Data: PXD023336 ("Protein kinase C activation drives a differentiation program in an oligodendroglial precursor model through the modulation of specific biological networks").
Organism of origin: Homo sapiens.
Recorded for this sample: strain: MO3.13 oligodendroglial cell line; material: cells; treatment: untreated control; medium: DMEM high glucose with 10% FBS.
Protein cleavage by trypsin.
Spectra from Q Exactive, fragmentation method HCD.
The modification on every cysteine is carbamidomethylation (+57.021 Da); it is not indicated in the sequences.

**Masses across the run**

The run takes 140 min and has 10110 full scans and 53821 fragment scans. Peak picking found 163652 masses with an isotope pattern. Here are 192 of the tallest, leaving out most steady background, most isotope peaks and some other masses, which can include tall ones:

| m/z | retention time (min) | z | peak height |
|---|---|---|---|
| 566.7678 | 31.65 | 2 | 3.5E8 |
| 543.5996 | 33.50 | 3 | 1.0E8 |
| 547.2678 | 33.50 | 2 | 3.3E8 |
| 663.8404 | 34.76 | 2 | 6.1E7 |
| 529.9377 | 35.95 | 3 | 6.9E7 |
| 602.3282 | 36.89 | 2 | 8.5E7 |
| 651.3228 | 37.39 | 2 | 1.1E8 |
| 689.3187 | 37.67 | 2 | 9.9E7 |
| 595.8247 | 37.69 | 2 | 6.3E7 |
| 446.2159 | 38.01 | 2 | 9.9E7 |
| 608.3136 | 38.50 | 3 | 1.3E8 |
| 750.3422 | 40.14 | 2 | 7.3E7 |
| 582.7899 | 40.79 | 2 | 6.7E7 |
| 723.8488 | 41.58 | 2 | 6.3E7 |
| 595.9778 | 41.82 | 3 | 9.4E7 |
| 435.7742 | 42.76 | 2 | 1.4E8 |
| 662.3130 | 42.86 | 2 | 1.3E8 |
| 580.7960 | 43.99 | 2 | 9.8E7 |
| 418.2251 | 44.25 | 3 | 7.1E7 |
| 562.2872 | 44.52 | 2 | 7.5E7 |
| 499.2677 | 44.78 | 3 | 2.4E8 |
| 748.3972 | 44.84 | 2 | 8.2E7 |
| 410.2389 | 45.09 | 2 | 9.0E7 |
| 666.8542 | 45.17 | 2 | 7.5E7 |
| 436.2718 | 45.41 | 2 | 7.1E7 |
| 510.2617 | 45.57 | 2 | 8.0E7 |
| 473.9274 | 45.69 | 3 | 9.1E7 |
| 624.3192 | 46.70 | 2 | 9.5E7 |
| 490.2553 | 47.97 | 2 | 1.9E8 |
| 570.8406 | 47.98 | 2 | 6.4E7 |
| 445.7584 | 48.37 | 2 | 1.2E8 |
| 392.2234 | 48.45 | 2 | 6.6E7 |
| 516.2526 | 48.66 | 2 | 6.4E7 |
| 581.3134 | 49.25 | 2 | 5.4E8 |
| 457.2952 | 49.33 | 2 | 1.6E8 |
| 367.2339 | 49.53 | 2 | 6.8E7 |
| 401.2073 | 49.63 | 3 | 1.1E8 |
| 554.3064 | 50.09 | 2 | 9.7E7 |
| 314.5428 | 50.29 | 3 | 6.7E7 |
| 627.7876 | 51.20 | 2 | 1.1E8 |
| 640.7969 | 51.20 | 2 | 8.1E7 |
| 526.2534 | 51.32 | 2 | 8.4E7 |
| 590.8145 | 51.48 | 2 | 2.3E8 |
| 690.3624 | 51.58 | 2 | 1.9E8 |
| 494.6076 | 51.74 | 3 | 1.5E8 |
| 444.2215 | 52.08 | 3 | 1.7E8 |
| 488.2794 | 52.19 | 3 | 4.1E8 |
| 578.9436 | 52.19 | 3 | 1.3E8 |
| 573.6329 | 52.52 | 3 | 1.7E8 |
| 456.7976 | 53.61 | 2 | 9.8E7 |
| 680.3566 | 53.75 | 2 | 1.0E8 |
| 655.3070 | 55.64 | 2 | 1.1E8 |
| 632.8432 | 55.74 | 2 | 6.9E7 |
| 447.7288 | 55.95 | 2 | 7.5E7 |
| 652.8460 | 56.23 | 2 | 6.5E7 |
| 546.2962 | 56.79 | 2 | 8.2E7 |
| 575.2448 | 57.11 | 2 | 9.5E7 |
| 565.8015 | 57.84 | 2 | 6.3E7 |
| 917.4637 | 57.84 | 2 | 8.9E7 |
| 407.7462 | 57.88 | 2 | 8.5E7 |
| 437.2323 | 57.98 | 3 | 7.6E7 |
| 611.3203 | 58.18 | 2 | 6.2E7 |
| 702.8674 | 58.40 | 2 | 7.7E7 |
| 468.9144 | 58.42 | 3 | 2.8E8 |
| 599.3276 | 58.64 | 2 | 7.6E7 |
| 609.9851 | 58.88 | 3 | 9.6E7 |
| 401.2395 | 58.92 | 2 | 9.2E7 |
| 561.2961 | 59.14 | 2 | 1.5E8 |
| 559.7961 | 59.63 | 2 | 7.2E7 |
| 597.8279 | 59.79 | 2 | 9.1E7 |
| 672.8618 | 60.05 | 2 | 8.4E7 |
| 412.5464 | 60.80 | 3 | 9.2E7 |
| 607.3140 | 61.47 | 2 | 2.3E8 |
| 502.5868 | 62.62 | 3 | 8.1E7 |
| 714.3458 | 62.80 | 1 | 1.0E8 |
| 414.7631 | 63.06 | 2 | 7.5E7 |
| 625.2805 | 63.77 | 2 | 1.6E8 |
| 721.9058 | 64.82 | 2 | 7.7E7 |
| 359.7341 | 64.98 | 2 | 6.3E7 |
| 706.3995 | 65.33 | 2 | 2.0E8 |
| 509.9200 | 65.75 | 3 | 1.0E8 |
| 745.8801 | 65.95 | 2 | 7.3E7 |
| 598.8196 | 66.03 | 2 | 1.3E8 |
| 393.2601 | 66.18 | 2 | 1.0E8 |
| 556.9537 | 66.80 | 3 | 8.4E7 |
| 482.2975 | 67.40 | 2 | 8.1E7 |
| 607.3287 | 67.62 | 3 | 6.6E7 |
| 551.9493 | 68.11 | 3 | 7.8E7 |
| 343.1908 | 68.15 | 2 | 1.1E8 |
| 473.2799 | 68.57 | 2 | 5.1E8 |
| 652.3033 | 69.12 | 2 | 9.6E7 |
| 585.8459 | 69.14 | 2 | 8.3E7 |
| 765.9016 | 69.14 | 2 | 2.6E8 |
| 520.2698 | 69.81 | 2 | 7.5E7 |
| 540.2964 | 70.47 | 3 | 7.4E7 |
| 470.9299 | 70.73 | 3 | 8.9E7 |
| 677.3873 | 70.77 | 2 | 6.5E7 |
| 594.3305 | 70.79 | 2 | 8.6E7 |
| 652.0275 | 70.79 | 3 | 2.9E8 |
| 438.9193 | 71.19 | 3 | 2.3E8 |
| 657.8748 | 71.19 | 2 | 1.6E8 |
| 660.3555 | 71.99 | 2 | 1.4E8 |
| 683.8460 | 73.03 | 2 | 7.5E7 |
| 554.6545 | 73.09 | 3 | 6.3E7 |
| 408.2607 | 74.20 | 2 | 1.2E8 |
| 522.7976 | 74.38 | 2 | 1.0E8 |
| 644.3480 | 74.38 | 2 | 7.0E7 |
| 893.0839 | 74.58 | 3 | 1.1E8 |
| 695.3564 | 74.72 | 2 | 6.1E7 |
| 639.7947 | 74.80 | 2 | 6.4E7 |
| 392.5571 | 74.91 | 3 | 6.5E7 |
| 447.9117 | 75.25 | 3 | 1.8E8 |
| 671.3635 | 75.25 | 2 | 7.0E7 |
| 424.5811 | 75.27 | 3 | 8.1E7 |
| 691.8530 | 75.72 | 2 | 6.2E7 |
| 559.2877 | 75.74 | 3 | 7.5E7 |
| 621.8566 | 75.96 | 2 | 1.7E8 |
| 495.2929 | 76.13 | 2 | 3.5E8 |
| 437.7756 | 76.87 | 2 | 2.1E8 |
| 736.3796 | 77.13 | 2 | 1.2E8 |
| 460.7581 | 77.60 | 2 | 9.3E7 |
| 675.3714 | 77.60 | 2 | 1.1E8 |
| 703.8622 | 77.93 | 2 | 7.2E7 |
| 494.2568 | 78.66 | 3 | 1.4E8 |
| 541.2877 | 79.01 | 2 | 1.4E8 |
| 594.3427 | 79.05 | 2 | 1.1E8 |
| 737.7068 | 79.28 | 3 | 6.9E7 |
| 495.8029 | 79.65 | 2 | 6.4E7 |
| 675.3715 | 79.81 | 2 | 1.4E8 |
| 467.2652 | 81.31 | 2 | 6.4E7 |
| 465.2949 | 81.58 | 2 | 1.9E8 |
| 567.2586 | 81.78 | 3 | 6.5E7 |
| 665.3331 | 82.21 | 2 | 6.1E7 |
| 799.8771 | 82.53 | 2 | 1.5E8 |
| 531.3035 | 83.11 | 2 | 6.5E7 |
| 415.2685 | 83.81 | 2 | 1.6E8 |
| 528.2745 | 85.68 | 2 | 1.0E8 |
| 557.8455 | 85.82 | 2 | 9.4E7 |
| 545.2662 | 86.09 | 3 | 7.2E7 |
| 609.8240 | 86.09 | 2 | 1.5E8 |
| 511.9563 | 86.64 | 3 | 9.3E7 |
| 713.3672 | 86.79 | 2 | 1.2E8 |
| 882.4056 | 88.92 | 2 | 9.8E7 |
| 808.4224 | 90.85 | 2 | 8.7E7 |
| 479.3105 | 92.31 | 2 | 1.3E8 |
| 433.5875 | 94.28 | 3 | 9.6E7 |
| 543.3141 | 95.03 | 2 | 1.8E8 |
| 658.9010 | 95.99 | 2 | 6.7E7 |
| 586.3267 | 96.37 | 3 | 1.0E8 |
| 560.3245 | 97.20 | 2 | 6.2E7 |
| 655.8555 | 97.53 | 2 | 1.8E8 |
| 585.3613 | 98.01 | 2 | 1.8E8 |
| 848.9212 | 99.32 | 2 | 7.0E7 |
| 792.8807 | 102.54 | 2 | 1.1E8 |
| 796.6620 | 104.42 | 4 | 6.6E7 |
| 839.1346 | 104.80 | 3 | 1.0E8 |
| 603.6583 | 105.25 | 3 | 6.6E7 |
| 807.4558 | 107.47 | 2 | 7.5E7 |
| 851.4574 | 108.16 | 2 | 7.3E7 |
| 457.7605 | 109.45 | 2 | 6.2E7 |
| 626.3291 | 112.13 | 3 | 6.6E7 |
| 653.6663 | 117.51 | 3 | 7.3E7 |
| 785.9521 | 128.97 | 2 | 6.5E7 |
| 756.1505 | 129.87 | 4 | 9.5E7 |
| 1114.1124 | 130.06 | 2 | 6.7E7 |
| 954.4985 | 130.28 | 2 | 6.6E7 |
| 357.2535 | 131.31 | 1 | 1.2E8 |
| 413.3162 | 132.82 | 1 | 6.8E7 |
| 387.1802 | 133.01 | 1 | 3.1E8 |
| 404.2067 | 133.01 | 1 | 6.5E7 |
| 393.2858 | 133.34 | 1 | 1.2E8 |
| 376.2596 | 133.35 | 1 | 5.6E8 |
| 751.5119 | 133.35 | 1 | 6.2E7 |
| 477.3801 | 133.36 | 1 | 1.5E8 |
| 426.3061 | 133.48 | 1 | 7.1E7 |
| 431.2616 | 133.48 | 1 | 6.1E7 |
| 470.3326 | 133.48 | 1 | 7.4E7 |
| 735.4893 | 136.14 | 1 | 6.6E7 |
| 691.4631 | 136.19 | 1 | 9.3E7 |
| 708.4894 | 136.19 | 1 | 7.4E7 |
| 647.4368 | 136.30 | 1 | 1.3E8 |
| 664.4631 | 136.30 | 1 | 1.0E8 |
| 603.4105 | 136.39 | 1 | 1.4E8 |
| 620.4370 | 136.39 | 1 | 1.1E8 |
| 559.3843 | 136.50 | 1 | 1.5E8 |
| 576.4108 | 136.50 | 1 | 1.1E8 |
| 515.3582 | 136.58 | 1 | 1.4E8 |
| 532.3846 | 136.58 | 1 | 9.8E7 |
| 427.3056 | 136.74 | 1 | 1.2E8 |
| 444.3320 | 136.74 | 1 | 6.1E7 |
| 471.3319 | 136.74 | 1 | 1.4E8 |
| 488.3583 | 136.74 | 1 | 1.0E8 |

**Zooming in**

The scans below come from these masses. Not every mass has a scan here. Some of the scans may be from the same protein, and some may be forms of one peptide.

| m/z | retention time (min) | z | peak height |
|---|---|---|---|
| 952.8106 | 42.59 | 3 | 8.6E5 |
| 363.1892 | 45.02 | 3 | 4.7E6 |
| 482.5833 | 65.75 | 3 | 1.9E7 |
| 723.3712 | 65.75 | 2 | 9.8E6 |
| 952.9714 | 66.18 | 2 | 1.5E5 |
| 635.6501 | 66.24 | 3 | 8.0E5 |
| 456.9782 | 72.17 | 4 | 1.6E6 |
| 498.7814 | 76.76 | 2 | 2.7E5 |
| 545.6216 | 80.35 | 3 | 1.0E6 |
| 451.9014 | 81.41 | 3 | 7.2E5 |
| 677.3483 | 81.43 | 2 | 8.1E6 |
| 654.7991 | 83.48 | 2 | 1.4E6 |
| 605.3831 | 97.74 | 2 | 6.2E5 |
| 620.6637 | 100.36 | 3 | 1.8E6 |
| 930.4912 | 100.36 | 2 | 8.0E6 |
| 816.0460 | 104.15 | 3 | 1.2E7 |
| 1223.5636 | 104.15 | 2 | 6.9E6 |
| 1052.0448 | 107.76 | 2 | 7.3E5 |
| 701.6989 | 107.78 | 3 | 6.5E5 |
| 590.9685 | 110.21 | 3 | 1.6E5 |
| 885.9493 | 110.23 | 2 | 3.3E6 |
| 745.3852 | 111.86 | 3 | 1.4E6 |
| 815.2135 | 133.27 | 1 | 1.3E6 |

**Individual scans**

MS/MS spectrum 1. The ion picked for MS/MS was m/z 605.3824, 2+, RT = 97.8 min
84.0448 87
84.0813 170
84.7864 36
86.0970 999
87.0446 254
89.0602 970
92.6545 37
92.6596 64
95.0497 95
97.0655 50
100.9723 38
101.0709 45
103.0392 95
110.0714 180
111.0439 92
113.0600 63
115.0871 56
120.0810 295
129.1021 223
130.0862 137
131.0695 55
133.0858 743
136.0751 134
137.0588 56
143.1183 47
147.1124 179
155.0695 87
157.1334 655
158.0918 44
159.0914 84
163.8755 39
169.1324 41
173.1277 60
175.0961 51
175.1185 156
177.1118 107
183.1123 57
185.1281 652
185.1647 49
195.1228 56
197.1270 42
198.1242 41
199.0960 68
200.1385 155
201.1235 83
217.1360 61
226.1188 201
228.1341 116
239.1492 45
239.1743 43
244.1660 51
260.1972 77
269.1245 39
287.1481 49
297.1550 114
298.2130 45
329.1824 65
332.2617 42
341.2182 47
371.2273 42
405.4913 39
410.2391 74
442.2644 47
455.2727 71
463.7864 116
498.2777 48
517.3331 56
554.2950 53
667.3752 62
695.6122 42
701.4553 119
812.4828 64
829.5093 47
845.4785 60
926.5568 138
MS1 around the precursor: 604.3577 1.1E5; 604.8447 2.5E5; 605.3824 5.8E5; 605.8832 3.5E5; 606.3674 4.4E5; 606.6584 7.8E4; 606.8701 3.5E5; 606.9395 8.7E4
Fragment assignments: immonium Q-NH3 at 84.0448 | immonium K-NH3 at 84.0813 | immonium L/I at 86.0970 | immonium Q at 101.0709 | y(1)-H2O at 129.1021 | y(1)-NH3 at 130.0862 | y(1) at 147.1124 | a(2) at 157.1334 | b(2) at 185.1281 | y(2) at 260.1972 | internal PQA at 297.1550 | internal ALSG at 329.1824 | internal LSGI at 371.2273 | internal PQAL at 410.2391 | y(9)-NH3++ at 455.2727 | y(9)++ at 463.7864 | y(5) at 517.3331 | internal PQALSG at 554.2950 | y(7) at 701.4553 | y(8)-NH3 at 812.4828 | y(8) at 829.5093 | y(9) at 926.5568
Peptide candidates: {"AIVPQALSGIIK": "near certain, 99%"}

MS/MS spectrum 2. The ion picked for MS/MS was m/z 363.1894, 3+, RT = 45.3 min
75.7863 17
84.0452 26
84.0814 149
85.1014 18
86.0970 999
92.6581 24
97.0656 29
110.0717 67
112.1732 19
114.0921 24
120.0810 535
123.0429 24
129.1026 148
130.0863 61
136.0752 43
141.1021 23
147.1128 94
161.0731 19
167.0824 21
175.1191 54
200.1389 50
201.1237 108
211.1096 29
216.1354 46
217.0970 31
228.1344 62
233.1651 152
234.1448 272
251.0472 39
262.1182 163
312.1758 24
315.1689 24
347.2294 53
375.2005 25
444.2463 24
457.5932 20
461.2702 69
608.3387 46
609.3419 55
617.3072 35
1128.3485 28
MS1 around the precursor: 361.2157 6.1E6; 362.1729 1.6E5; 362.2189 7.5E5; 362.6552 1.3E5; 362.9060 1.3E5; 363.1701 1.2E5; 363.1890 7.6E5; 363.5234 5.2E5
Fragment assignments: immonium K-NH3 at 84.0814 | immonium L/I at 86.0970 | y(1)-H2O at 129.1026 | y(1)-NH3 at 130.0863 | immonium Y at 136.0752 | y(1) at 147.1128 | b(2) at 201.1237 | y(2)-H2O at 216.1354 | y(2) at 234.1448 | y(3) at 347.2294
Peptide candidates: {"LSMVM[+15.9949]YLSK": "toss-up, 45%", "LSM[+15.9949]VMYLSK": "long shot, 25%", "anything else": "long shot, 30%"}
Too few site-determining ions to place the modification firmly.

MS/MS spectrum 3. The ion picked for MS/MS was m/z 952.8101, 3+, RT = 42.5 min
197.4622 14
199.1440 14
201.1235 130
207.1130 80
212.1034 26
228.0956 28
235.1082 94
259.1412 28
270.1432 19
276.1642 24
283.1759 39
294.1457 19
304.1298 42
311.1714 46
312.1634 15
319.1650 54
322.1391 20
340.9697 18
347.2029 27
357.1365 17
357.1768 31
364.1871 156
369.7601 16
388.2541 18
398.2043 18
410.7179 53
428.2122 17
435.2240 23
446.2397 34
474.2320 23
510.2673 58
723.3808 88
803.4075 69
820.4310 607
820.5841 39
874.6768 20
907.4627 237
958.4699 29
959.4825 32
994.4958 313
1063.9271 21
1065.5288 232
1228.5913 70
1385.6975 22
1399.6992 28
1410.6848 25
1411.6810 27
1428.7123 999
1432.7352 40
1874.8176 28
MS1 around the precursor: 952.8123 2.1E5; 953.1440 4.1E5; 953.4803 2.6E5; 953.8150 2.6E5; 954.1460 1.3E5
Fragment assignments: none
Peptide candidates: no peptide assigned

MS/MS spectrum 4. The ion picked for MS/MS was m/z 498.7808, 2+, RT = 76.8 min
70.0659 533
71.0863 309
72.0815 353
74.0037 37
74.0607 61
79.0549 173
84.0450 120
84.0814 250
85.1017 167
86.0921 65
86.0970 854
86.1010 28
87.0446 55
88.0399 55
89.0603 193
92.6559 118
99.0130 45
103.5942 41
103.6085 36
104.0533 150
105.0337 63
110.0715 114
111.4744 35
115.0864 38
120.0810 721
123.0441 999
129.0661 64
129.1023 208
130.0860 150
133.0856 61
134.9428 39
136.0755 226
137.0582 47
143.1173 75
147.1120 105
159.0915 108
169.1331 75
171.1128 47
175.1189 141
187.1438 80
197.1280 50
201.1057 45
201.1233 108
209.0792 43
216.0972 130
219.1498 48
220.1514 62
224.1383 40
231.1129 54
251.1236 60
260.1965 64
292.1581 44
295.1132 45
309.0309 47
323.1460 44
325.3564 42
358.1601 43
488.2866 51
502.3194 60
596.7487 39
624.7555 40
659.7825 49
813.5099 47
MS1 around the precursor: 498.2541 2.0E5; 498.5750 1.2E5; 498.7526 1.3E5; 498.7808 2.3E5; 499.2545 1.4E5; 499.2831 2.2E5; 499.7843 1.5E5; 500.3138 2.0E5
Fragment assignments: none
Peptide candidates: not identified

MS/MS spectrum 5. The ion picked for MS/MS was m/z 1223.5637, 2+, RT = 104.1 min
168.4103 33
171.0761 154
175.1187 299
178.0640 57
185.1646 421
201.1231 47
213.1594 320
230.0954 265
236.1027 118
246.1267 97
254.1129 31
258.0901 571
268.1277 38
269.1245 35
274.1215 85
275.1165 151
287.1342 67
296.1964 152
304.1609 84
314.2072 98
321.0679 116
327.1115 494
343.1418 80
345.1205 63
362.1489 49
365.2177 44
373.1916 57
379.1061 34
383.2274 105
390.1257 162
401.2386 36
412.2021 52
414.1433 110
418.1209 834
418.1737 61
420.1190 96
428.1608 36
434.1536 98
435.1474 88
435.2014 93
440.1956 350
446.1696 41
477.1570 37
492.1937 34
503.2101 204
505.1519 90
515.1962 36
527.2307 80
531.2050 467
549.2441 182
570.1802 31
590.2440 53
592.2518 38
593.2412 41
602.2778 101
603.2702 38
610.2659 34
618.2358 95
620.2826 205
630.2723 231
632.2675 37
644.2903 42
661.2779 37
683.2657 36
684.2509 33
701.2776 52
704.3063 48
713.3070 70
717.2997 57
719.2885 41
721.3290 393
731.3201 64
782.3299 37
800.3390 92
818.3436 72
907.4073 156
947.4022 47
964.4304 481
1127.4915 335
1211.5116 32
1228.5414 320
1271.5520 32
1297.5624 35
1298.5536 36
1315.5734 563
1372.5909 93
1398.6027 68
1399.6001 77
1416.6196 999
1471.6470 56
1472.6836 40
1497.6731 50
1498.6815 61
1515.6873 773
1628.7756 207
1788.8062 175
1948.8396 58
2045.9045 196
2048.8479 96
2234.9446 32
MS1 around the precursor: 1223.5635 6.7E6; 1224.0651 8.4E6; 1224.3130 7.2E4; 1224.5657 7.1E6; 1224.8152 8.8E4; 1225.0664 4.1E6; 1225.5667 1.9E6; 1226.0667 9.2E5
Fragment assignments: y(1) at 175.1187 | a(2) at 185.1646 | internal VT at 201.1231 | b(2) at 213.1594 | internal PC-CO at 230.0954 | internal CI-CO at 246.1267 | internal PC at 258.0901 | internal CI at 274.1215 | y(2)-NH3 at 287.1342 | b(3)-H2O at 296.1964 | y(2) at 304.1609 | b(3) at 314.2072 | internal CC at 321.0679 | internal SPC-H2O at 327.1115 | internal SPC at 345.1205 | internal CIV at 373.1916 | b(4)-H2O at 383.2274 | b(4) at 401.2386 | internal PCC at 418.1209 | y(3)-NH3 at 418.1737 | internal CCI at 434.1536 | y(3) at 435.2014 | internal TSPC at 446.1696 | internal SPCC at 505.1519 | internal PCCI at 531.2050 | y(4) at 549.2441 | y(5) at 620.2826 | internal PCCIV at 630.2723 | y(6)-NH3 at 704.3063 | y(6) at 721.3290 | internal PCCIVT at 731.3201 | b(7)-H2O at 800.3390 | y(7) at 907.4073 | y(8)-NH3 at 947.4022 | y(8) at 964.4304 | y(9) at 1127.4915 | y(10)-NH3 at 1211.5116 | y(10) at 1228.5414 | y(11)-H2O at 1297.5624 | y(11)-NH3 at 1298.5536 | y(11) at 1315.5734 | y(12)-H2O at 1398.6027 | y(12)-NH3 at 1399.6001 | y(12) at 1416.6196 | y(13)-H2O at 1497.6731 | y(13)-H2O 13C at 1498.6815 | y(13) at 1515.6873 | y(14) at 1628.7756 | y(15) at 1788.8062 | y(16) at 1948.8396
Peptide candidates: {"LVTSPCCIVTSTYGWTANMER": "near certain, 99%"}

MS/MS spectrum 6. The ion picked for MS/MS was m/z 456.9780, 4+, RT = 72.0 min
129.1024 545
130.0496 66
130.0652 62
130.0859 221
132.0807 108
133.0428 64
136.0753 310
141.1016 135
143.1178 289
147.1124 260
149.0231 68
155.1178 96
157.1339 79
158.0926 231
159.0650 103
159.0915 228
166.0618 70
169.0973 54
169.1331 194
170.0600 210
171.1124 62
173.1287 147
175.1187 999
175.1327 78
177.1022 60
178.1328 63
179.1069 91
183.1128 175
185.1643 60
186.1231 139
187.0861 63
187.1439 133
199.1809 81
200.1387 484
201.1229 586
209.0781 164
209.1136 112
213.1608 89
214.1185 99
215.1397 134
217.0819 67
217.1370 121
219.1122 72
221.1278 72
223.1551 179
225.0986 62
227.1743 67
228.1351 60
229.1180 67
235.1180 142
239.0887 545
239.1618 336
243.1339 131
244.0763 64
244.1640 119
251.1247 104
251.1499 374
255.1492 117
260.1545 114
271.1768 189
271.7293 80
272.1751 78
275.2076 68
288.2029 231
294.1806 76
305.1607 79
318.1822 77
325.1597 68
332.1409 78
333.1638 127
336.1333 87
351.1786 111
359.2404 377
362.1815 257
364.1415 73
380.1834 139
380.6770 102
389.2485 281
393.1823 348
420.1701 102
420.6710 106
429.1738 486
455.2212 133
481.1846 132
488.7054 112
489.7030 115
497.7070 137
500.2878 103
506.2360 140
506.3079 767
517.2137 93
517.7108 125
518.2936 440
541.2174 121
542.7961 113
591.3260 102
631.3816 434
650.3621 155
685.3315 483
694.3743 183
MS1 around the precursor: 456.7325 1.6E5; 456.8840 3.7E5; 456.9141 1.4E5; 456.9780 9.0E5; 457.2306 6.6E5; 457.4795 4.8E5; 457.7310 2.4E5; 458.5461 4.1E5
Fragment assignments: y(1)-NH3 at 158.0926 | y(1) at 175.1187 | y(3)-H2O++ at 186.1231 | a(2) at 223.1551 | b(2) at 251.1499 | y(2)-NH3 at 271.1768 | y(2) at 288.2029 | b(8)+++ at 332.1409 | y(3) at 389.2485 | b(7)-H2O++ at 420.1701 | b(7)-NH3++ at 420.6710 | b(7)++ at 429.1738 | b(8)-H2O++ at 488.7054 | b(8)++ at 497.7070 | y(4)-H2O at 500.2878 | y(4) at 518.2936 | b(9)++ at 541.2174 | y(5) at 631.3816
Peptide candidates: {"HLEINPDHSIIETLR and a calcium ion in place of two protons (+37.947 Da), position not fixed by the fragments": "very likely, 90%"}

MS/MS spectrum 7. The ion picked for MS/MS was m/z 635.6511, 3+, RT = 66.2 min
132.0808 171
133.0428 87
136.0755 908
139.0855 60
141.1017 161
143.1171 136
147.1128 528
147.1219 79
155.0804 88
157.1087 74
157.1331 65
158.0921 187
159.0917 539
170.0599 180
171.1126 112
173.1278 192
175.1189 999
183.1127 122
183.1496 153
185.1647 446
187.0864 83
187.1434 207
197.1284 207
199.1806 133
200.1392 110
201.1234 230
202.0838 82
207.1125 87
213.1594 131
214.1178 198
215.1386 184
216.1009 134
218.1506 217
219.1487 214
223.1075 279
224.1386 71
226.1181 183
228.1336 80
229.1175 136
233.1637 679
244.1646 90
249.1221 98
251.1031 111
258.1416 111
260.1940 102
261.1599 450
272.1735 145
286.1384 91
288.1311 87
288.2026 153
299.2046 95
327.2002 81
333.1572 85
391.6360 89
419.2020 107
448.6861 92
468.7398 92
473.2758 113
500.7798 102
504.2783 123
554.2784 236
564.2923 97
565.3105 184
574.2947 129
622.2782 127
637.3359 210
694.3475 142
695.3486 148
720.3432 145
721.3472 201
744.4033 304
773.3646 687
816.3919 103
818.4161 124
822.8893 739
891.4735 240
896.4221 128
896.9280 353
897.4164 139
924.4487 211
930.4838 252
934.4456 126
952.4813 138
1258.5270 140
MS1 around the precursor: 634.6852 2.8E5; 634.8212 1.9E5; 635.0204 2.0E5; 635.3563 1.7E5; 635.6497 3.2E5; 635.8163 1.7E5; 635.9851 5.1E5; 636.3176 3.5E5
Fragment assignments: immonium Y at 136.0755 | y(1)-H2O at 157.1087 | y(1)-NH3 at 158.0921 | y(1) at 175.1189 | internal VGG at 214.1178 | internal GGI at 228.1336 | a(2) at 233.1637 | b(2) at 261.1599 | y(2) at 288.2026 | internal VGGI at 327.2002 | y(4) at 565.3105 | y(5) at 694.3475 | y(13)++ at 773.3646 | y(14)++ at 822.8893 | y(15)++ at 896.4221 | y(7) at 924.4487
Peptide candidates: {"IFVGGIKEDTEEYNLR + a sodium ion in place of a proton (+21.982 Da) (site open)": "very likely, 90%"}

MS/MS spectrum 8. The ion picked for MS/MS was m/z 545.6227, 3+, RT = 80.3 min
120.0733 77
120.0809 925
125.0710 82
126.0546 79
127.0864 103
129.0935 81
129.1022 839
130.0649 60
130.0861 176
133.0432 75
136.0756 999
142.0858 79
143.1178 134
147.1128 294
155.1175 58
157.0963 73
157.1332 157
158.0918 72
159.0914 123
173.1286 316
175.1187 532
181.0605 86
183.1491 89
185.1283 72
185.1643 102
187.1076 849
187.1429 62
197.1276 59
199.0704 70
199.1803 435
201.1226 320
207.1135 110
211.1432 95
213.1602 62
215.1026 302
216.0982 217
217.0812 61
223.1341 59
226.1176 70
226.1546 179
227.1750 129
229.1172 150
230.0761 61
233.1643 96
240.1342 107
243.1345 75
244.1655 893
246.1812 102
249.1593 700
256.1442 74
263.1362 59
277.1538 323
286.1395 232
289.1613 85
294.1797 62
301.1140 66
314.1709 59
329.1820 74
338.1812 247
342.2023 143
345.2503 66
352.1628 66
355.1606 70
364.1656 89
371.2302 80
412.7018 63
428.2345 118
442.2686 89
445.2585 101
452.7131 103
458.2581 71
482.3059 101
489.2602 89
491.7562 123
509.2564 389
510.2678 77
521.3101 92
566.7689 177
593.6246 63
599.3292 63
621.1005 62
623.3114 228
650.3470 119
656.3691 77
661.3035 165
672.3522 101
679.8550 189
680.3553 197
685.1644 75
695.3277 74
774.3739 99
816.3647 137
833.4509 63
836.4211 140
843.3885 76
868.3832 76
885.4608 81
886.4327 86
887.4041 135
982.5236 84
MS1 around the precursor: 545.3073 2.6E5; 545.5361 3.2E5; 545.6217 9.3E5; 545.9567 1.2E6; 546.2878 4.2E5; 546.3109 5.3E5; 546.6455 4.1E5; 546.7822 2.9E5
Fragment assignments: immonium Y at 136.0756 | y(1)-NH3 at 158.0918 | y(1) at 175.1187 | internal AGS at 216.0982 | y(3)++ at 223.1341 | a(2) at 249.1593 | b(2) at 277.1538 | internal LAGS at 329.1820 | internal LID at 342.2023 | y(3)-NH3 at 428.2345 | y(3) at 445.2585 | y(8)++ at 452.7131 | y(9)++ at 509.2564 | y(10)++ at 566.7689 | y(11)++ at 623.3114 | y(12)++ at 679.8550 | y(12)++ 13C at 680.3553 | y(7)-NH3 at 816.3647
Peptide candidates: {"LYLIDLAGSEDNRR": "near certain, 99%"}

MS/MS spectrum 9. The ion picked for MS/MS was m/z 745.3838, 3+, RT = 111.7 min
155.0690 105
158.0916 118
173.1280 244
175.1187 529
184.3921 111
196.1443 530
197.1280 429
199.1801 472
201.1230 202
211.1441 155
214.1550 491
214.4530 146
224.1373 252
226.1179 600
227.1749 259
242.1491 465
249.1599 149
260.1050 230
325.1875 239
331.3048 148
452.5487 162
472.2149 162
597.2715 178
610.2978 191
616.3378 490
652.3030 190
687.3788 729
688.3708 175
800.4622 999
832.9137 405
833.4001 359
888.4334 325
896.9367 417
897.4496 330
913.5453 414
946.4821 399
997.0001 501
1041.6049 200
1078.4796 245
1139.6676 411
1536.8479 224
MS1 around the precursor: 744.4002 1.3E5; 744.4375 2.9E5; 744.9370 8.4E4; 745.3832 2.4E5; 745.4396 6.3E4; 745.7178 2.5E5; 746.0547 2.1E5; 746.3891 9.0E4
Fragment assignments: none
Peptide candidates: none found

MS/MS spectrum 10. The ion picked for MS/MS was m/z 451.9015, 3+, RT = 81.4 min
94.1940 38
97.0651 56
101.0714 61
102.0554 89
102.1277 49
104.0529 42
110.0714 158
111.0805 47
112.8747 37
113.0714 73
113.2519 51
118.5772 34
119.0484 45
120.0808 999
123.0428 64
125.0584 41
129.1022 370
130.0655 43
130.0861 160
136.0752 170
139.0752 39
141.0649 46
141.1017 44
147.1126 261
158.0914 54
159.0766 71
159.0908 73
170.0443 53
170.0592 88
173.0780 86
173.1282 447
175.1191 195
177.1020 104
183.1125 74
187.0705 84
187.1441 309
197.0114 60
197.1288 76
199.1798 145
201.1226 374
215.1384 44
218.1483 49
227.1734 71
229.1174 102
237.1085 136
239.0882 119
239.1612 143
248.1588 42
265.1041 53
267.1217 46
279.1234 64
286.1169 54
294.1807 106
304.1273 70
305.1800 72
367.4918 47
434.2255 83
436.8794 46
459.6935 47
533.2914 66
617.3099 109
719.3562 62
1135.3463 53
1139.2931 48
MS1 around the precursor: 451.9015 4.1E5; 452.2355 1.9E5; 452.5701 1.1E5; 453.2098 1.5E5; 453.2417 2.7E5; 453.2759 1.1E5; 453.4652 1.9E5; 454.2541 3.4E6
Fragment assignments: immonium E at 102.0554 | immonium F at 120.0808 | y(1)-H2O at 129.1022 | y(1)-NH3 at 130.0861 | y(1) at 147.1126 | a(2) at 173.1282 | b(2)-H2O at 183.1125 | b(2) at 201.1226 | y(2) at 218.1483 | y(3) at 305.1800 | y(4) at 434.2255 | y(5) at 533.2914 | y(7) at 719.3562
Peptide candidates: {"SLFSSIGEVESAK": "near certain, 99%"}

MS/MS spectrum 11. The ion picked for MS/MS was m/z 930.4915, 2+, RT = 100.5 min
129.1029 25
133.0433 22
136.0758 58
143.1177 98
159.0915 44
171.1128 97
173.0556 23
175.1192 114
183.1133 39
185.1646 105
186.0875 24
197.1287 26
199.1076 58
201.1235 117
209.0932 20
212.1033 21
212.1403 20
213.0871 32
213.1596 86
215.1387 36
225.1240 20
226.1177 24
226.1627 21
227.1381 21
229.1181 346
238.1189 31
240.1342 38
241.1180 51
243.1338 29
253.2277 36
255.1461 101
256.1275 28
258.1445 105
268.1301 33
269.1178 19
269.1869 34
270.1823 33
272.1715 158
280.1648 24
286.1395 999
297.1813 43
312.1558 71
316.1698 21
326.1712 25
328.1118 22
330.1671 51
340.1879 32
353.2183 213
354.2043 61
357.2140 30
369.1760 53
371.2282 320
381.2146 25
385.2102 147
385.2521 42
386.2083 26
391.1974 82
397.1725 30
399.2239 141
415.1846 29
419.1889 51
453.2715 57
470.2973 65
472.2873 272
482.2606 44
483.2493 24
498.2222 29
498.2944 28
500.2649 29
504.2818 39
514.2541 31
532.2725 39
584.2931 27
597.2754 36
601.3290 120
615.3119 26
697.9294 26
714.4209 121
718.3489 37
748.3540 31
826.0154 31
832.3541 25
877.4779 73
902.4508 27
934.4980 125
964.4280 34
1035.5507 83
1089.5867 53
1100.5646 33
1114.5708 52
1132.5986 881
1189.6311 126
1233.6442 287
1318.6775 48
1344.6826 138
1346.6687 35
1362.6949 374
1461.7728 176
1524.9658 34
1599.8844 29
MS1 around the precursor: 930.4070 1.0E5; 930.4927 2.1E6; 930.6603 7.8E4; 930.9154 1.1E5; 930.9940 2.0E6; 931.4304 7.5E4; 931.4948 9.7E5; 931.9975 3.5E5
Fragment assignments: immonium Y at 136.0758 | internal GL-CO at 143.1177 | internal GL at 171.1128 | internal DG at 173.0556 | y(1) at 175.1192 | internal LV-CO at 185.1646 | internal TP at 199.1076 | a(2) at 201.1235 | internal LV at 213.1596 | internal IE-CO at 215.1387 | internal IE-H2O at 225.1240 | b(2) at 229.1181 | internal PTG-H2O at 238.1189 | internal IE at 243.1338 | y(2)-NH3 at 255.1461 | internal PTG at 256.1275 | a(3) at 258.1445 | b(3)-H2O at 268.1301 | internal GLV at 270.1823 | y(2) at 272.1715 | b(3) at 286.1395 | internal VET-H2O at 312.1558 | internal VET at 330.1671 | a(4) at 371.2282 | b(4)-H2O at 381.2146 | internal DGLV at 385.2102 | y(3) at 385.2521 | b(4) at 399.2239 | internal PTGY at 419.1889 | a(5) at 470.2973 | y(4) at 472.2873 | b(5) at 498.2944 | internal PTGYI at 532.2725 | y(5) at 601.3290 | y(6) at 714.4209 | y(7) at 877.4779 | y(8) at 934.4980 | y(9) at 1035.5507 | y(10) at 1132.5986 | y(11) at 1233.6442 | y(12)-H2O at 1344.6826 | y(12) at 1362.6949 | y(13) at 1461.7728
Peptide candidates: {"LDGLVETPTGYIESLPR": "near certain, 99%"}

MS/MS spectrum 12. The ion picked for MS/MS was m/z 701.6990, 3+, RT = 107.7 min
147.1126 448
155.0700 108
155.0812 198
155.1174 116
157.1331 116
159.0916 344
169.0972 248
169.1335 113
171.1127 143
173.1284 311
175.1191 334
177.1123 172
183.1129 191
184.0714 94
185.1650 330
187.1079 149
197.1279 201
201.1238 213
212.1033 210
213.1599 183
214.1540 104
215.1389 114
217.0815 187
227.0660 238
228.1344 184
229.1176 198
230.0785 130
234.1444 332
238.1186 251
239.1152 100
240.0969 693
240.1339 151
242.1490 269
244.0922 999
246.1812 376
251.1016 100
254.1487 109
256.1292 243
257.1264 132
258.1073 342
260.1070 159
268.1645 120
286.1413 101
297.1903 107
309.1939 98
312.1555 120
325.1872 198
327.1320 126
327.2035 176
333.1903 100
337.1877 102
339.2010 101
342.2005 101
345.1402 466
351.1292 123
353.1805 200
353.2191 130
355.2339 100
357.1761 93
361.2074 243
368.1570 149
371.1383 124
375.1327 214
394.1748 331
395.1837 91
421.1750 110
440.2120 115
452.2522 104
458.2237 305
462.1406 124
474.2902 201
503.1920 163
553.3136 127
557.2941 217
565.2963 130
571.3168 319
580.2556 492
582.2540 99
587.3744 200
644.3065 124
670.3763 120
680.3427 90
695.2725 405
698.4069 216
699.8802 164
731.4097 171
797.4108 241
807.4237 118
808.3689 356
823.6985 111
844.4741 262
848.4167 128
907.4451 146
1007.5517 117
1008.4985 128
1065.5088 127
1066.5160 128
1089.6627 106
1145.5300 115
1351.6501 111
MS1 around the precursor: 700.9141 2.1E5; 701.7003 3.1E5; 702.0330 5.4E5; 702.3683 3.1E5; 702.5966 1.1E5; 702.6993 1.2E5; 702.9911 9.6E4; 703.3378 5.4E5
Fragment assignments: y(1) at 147.1126 | immonium W at 159.0916 | a(2) at 173.1284 | b(2)-H2O at 183.1129 | b(2) at 201.1238 | y(2) at 234.1444 | internal GTP-H2O at 238.1186 | internal GTP at 256.1292 | b(3)-H2O at 312.1555 | internal SEQ-H2O at 327.1320 | internal SEQ at 345.1402 | internal TPGT at 357.1761 | y(3) at 394.1748 | b(4)-H2O at 440.2120 | b(4) at 458.2237 | b(5) at 571.3168 | y(4) at 580.2556 | b(6) at 670.3763 | y(5) at 695.2725 | y(6) at 808.3689 | y(7) at 907.4451 | y(8) at 1008.4985 | y(9) at 1065.5088 | y(9) 13C at 1066.5160 | y(10)-NH3 at 1145.5300
Peptide candidates: {"ISEQIVIGTPGTVLDWCSK": "near certain, 99%"}

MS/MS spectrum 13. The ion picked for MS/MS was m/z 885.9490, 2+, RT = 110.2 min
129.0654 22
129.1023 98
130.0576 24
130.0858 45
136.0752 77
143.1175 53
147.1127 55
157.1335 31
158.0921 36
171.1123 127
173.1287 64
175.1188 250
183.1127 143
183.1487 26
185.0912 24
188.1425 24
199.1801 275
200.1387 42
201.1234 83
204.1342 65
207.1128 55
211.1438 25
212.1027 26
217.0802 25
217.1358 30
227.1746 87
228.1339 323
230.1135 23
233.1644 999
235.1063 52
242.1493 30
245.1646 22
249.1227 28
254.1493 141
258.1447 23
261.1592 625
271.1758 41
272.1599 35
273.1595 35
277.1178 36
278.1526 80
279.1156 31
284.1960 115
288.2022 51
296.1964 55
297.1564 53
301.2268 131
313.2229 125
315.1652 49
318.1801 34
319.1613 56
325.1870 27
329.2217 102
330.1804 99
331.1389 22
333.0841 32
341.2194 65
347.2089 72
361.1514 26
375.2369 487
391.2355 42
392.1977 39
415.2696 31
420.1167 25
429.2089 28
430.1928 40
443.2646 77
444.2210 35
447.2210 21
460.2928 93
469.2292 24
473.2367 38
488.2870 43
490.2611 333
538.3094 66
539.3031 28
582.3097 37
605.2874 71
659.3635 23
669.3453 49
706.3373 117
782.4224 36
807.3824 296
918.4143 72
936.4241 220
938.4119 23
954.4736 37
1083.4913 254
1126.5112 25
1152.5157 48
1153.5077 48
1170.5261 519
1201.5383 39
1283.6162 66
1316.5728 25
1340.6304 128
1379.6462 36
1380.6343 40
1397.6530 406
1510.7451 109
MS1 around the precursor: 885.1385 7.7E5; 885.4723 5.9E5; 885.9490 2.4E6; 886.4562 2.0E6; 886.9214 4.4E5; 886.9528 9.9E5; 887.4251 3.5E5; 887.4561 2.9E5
Fragment assignments: internal IG-CO at 143.1175 | y(1)-NH3 at 158.0921 | internal IG at 171.1123 | internal LS-CO at 173.1287 | y(1) at 175.1188 | internal LS-H2O at 183.1127 | internal LS at 201.1234 | internal SF-CO at 207.1128 | internal TD at 217.0802 | internal IGG at 228.1339 | a(2) at 233.1644 | internal SF at 235.1063 | internal FE-CO at 249.1227 | internal GLS at 258.1447 | b(2) at 261.1592 | y(2)-NH3 at 271.1758 | internal FE at 277.1178 | y(2) at 288.2022 | internal GGLS at 315.1652 | internal FIG at 318.1801 | internal IGGL at 341.2194 | y(3) at 375.2369 | a(5) at 460.2928 | y(4)-NH3 at 473.2367 | b(5) at 488.2870 | y(4) at 490.2611 | y(5) at 605.2874 | y(6) at 706.3373 | y(7) at 807.3824 | y(8)-H2O at 918.4143 | y(8) at 936.4241 | y(9) at 1083.4913 | y(10)-H2O at 1152.5157 | y(10)-NH3 at 1153.5077 | y(10) at 1170.5261 | y(11) at 1283.6162 | y(12) at 1340.6304 | y(13)-H2O at 1379.6462 | y(13)-NH3 at 1380.6343 | y(13) at 1397.6530 | y(14) at 1510.7451
Peptide candidates: {"LFIGGLSFETTDDSLR": "near certain, 99%"}
Probable second peptide in the scan: IIGATDSCGDLMFLMK/2 at m/z 886.43, with y(1) at 147.1127 | b(2) at 227.1746 | y(2) at 278.1526 | b(3) at 284.1960 | y(3) at 391.2355 | y(5) at 669.3453 | y(8) at 954.4736 | y(10) at 1201.5383 | y(11) at 1316.5728

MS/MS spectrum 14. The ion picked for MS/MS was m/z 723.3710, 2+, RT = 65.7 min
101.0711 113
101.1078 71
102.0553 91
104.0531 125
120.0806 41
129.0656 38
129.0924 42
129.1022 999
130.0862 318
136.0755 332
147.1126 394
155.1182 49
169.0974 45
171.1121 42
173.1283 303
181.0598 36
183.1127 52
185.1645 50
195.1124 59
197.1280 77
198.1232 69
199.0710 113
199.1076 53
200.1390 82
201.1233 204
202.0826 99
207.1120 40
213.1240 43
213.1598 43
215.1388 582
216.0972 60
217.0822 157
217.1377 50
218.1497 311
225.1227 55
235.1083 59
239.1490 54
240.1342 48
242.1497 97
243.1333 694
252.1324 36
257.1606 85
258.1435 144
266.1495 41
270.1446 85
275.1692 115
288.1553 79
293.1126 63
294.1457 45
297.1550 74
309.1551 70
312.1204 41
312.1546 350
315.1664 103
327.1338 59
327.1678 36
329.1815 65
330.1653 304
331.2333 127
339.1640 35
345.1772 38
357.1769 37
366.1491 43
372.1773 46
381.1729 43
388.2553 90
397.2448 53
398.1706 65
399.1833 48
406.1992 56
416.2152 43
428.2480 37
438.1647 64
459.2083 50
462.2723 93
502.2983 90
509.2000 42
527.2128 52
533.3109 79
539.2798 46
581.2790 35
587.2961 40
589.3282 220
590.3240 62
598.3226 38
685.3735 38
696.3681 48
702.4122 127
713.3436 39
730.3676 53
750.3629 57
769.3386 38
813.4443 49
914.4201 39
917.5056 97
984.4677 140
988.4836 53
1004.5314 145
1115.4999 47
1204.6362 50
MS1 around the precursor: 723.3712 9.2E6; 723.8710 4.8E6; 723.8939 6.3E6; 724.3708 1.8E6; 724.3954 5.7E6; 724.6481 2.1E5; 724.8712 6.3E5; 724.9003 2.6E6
Fragment assignments: a(1) at 101.1078 | immonium E at 102.0553 | immonium M at 104.0531 | y(1)-H2O at 129.1022 | y(1)-NH3 at 130.0862 | immonium Y at 136.0755 | y(1) at 147.1126 | b(2)-H2O at 198.1232 | b(2)-NH3 at 199.1076 | y(2)-H2O at 200.1390 | y(2)-NH3 at 201.1233 | y(2) at 218.1497 | b(3)-H2O at 327.1678 | y(3) at 331.2333 | b(3) at 345.1772 | internal YAM at 366.1491 | internal EIE at 372.1773 | internal YYA at 398.1706 | internal IEY at 406.1992 | internal SEIE at 459.2083 | y(4) at 462.2723 | internal EYYA at 527.2128 | y(5) at 533.3109 | b(5) at 587.2961 | y(6) at 696.3681 | b(6) at 750.3629 | b(8) at 984.4677 | y(8) at 988.4836 | b(9) at 1115.4999
Peptide candidates: {"KSEIEYYAMLAK": "near certain, 99%"}
Probable second peptide in the scan: IESLSSQLSNLQK/2 at m/z 723.90, with b(2) at 243.1333 | y(2) at 275.1692 | b(3) at 330.1653 | y(3) at 388.2553 | y(4) at 502.2983 | y(5) at 589.3282 | y(6) at 702.4122 | y(8) at 917.5056 | y(9) at 1004.5314

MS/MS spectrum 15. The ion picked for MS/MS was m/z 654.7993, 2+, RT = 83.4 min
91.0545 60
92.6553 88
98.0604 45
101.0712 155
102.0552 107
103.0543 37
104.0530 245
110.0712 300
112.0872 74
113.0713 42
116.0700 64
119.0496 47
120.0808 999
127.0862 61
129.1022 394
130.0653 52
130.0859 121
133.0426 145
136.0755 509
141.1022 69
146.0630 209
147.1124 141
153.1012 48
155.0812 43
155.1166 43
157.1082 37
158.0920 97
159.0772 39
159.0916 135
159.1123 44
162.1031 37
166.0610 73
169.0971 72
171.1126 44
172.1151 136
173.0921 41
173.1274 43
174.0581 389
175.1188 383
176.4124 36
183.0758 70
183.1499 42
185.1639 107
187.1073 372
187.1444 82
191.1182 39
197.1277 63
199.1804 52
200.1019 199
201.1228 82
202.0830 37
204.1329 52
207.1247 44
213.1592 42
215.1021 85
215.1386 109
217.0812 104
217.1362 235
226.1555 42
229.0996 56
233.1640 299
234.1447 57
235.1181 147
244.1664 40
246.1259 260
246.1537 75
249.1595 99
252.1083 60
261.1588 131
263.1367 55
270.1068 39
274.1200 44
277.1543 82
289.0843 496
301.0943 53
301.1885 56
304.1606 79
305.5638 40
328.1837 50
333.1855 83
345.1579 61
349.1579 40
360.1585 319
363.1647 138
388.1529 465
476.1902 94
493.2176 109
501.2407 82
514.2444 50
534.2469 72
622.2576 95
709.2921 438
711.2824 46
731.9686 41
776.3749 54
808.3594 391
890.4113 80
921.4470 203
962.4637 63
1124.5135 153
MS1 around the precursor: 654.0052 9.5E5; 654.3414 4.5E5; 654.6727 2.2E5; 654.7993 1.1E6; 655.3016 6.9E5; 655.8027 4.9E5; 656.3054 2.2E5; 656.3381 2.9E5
Fragment assignments: immonium E at 102.0552 | immonium M at 104.0530 | immonium R-NH3 at 112.0872 | immonium C(cam) at 133.0426 | a(1) at 146.0630 | y(1)-H2O at 157.1082 | y(1)-NH3 at 158.0920 | b(1) at 174.0581 | y(1) at 175.1188 | y(2) at 246.1537 | b(2) at 289.0843 | internal DVL at 328.1837 | y(3) at 333.1855 | a(3) at 360.1585 | b(3) at 388.1529 | y(4)-NH3 at 476.1902 | y(4) at 493.2176 | b(4) at 501.2407 | y(5) at 622.2576 | y(6) at 709.2921 | y(7) at 808.3594 | y(8) at 921.4470
Peptide candidates: {"[+42.0106]-MDVLVSECSAR": "near certain, 99%"}

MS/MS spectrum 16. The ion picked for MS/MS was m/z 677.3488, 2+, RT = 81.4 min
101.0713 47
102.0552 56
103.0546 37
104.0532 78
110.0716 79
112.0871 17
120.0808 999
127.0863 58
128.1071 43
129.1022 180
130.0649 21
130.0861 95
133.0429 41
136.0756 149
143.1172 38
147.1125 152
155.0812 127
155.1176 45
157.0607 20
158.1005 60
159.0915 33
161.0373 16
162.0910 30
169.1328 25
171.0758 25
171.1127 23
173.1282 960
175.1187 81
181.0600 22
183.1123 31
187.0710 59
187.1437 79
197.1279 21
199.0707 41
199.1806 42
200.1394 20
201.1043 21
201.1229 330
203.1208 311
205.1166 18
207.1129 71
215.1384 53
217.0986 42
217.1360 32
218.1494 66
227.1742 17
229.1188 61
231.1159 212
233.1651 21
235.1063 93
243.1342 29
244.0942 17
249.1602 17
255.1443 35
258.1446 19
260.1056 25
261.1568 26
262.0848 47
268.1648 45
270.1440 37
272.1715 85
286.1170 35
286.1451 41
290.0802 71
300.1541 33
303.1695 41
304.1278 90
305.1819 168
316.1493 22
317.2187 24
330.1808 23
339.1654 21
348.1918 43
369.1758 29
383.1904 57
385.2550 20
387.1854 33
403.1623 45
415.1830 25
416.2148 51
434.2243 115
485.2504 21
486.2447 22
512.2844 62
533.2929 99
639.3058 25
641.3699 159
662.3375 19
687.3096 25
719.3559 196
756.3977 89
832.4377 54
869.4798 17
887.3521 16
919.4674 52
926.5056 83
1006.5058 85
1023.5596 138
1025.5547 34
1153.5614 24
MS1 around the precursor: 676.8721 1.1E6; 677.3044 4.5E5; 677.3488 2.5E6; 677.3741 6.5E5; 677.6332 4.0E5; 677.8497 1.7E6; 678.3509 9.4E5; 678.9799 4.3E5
Same neutral mass as scan 10, in a different charge state and at about the same time. The peaks in common include that scan's b(2), y(1), y(2), y(3), y(4), y(5) and y(7).
Fragment assignments: immonium E at 102.0552 | immonium F at 120.0808 | y(1)-H2O at 129.1022 | y(1)-NH3 at 130.0861 | internal IG-CO at 143.1172 | y(1) at 147.1125 | internal IG at 171.1127 | a(2) at 173.1282 | b(2)-H2O at 183.1123 | internal GE at 187.0710 | y(2)-H2O at 200.1394 | b(2) at 201.1229 | internal FS-CO at 207.1129 | internal FS-H2O at 217.0986 | y(2) at 218.1494 | internal EV at 229.1188 | internal LF-CO at 233.1651 | internal FS at 235.1063 | internal SIG at 258.1446 | internal LF at 261.1568 | internal IGE at 300.1541 | y(3) at 305.1819 | internal VES at 316.1493 | b(3)-H2O at 330.1808 | b(3) at 348.1918 | internal SIGE at 387.1854 | internal GEVE at 415.1830 | y(4)-H2O at 416.2148 | y(4) at 434.2243 | y(5) at 533.2929 | y(6) at 662.3375 | y(7) at 719.3559 | y(8) at 832.4377 | y(9) at 919.4674 | y(10) at 1006.5058 | y(11) at 1153.5614
Peptide candidates: {"SLFSSIGEVESAK": "near certain, 99%"}
Probable second peptide in the scan: MVVPGLDGAQIPR/2 at m/z 676.87, with y(1) at 175.1187 | b(2) at 231.1159 | y(2) at 272.1715 | y(3) at 385.2550 | y(6) at 641.3699 | y(7) at 756.3977 | y(8) at 869.4798 | y(9) at 926.5056 | y(10) at 1023.5596

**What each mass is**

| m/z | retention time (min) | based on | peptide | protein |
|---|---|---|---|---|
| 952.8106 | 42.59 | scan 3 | not assigned | - |
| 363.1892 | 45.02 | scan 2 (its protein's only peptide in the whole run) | LSMVM[+15.9949]YLSK (only a guess) | MICAL2, if the peptide is right (rests on one peptide) |
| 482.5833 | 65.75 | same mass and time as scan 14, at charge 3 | KSEIEYYAMLAK | RPL30 |
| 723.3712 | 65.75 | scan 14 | KSEIEYYAMLAK | RPL30 |
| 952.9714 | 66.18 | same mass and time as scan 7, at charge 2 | IFVGGIKEDTEEYNLR plus a sodium ion in place of a proton (+21.982 Da), site not determined | HNRNPA3 |
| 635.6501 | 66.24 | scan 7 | IFVGGIKEDTEEYNLR plus a sodium ion in place of a proton (+21.982 Da), site not determined | HNRNPA3 |
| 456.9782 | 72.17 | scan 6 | HLEINPDHSIIETLR with a calcium ion in place of two protons (+37.947 Da) (unlocalised) | HSP90AA1 |
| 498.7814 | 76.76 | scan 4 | not assigned | - |
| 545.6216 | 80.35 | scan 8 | LYLIDLAGSEDNRR | KIF22 |
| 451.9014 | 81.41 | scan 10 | SLFSSIGEVESAK | ELAVL1 |
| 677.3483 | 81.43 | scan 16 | SLFSSIGEVESAK | ELAVL1 |
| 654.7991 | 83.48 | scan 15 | [+42.0106]-MDVLVSECSAR | RARS1 |
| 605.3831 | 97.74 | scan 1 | AIVPQALSGIIK | KDM2A |
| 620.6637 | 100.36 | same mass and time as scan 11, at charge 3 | LDGLVETPTGYIESLPR | NAP1L1 |
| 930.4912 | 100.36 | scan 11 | LDGLVETPTGYIESLPR | NAP1L1 |
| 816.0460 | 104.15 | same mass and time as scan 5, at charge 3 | LVTSPCCIVTSTYGWTANMER | HSP90AA1 |
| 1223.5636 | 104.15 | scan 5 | LVTSPCCIVTSTYGWTANMER | HSP90AA1 |
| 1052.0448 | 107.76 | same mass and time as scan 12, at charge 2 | ISEQIVIGTPGTVLDWCSK | DDX19A (or a close relative) |
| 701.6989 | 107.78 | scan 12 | ISEQIVIGTPGTVLDWCSK | DDX19A (or a close relative) |
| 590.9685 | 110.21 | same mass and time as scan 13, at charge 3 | LFIGGLSFETTDDSLR | HNRNPA3 |
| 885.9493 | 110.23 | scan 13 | LFIGGLSFETTDDSLR | HNRNPA3 |
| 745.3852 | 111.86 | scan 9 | not assigned | - |
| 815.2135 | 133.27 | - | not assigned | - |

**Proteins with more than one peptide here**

- Scans 5 and 6: 2 peptides of Heat shock protein HSP 90-alpha (HSP90AA1, P07900). These scans cover residues 592-612 and 633-647 of its 732 residues.
- Scans 7 and 13: 2 peptides of Heterogeneous nuclear ribonucleoprotein A3 (HNRNPA3, P51991). These scans cover residues 37-52 and 128-143 of its 378 residues.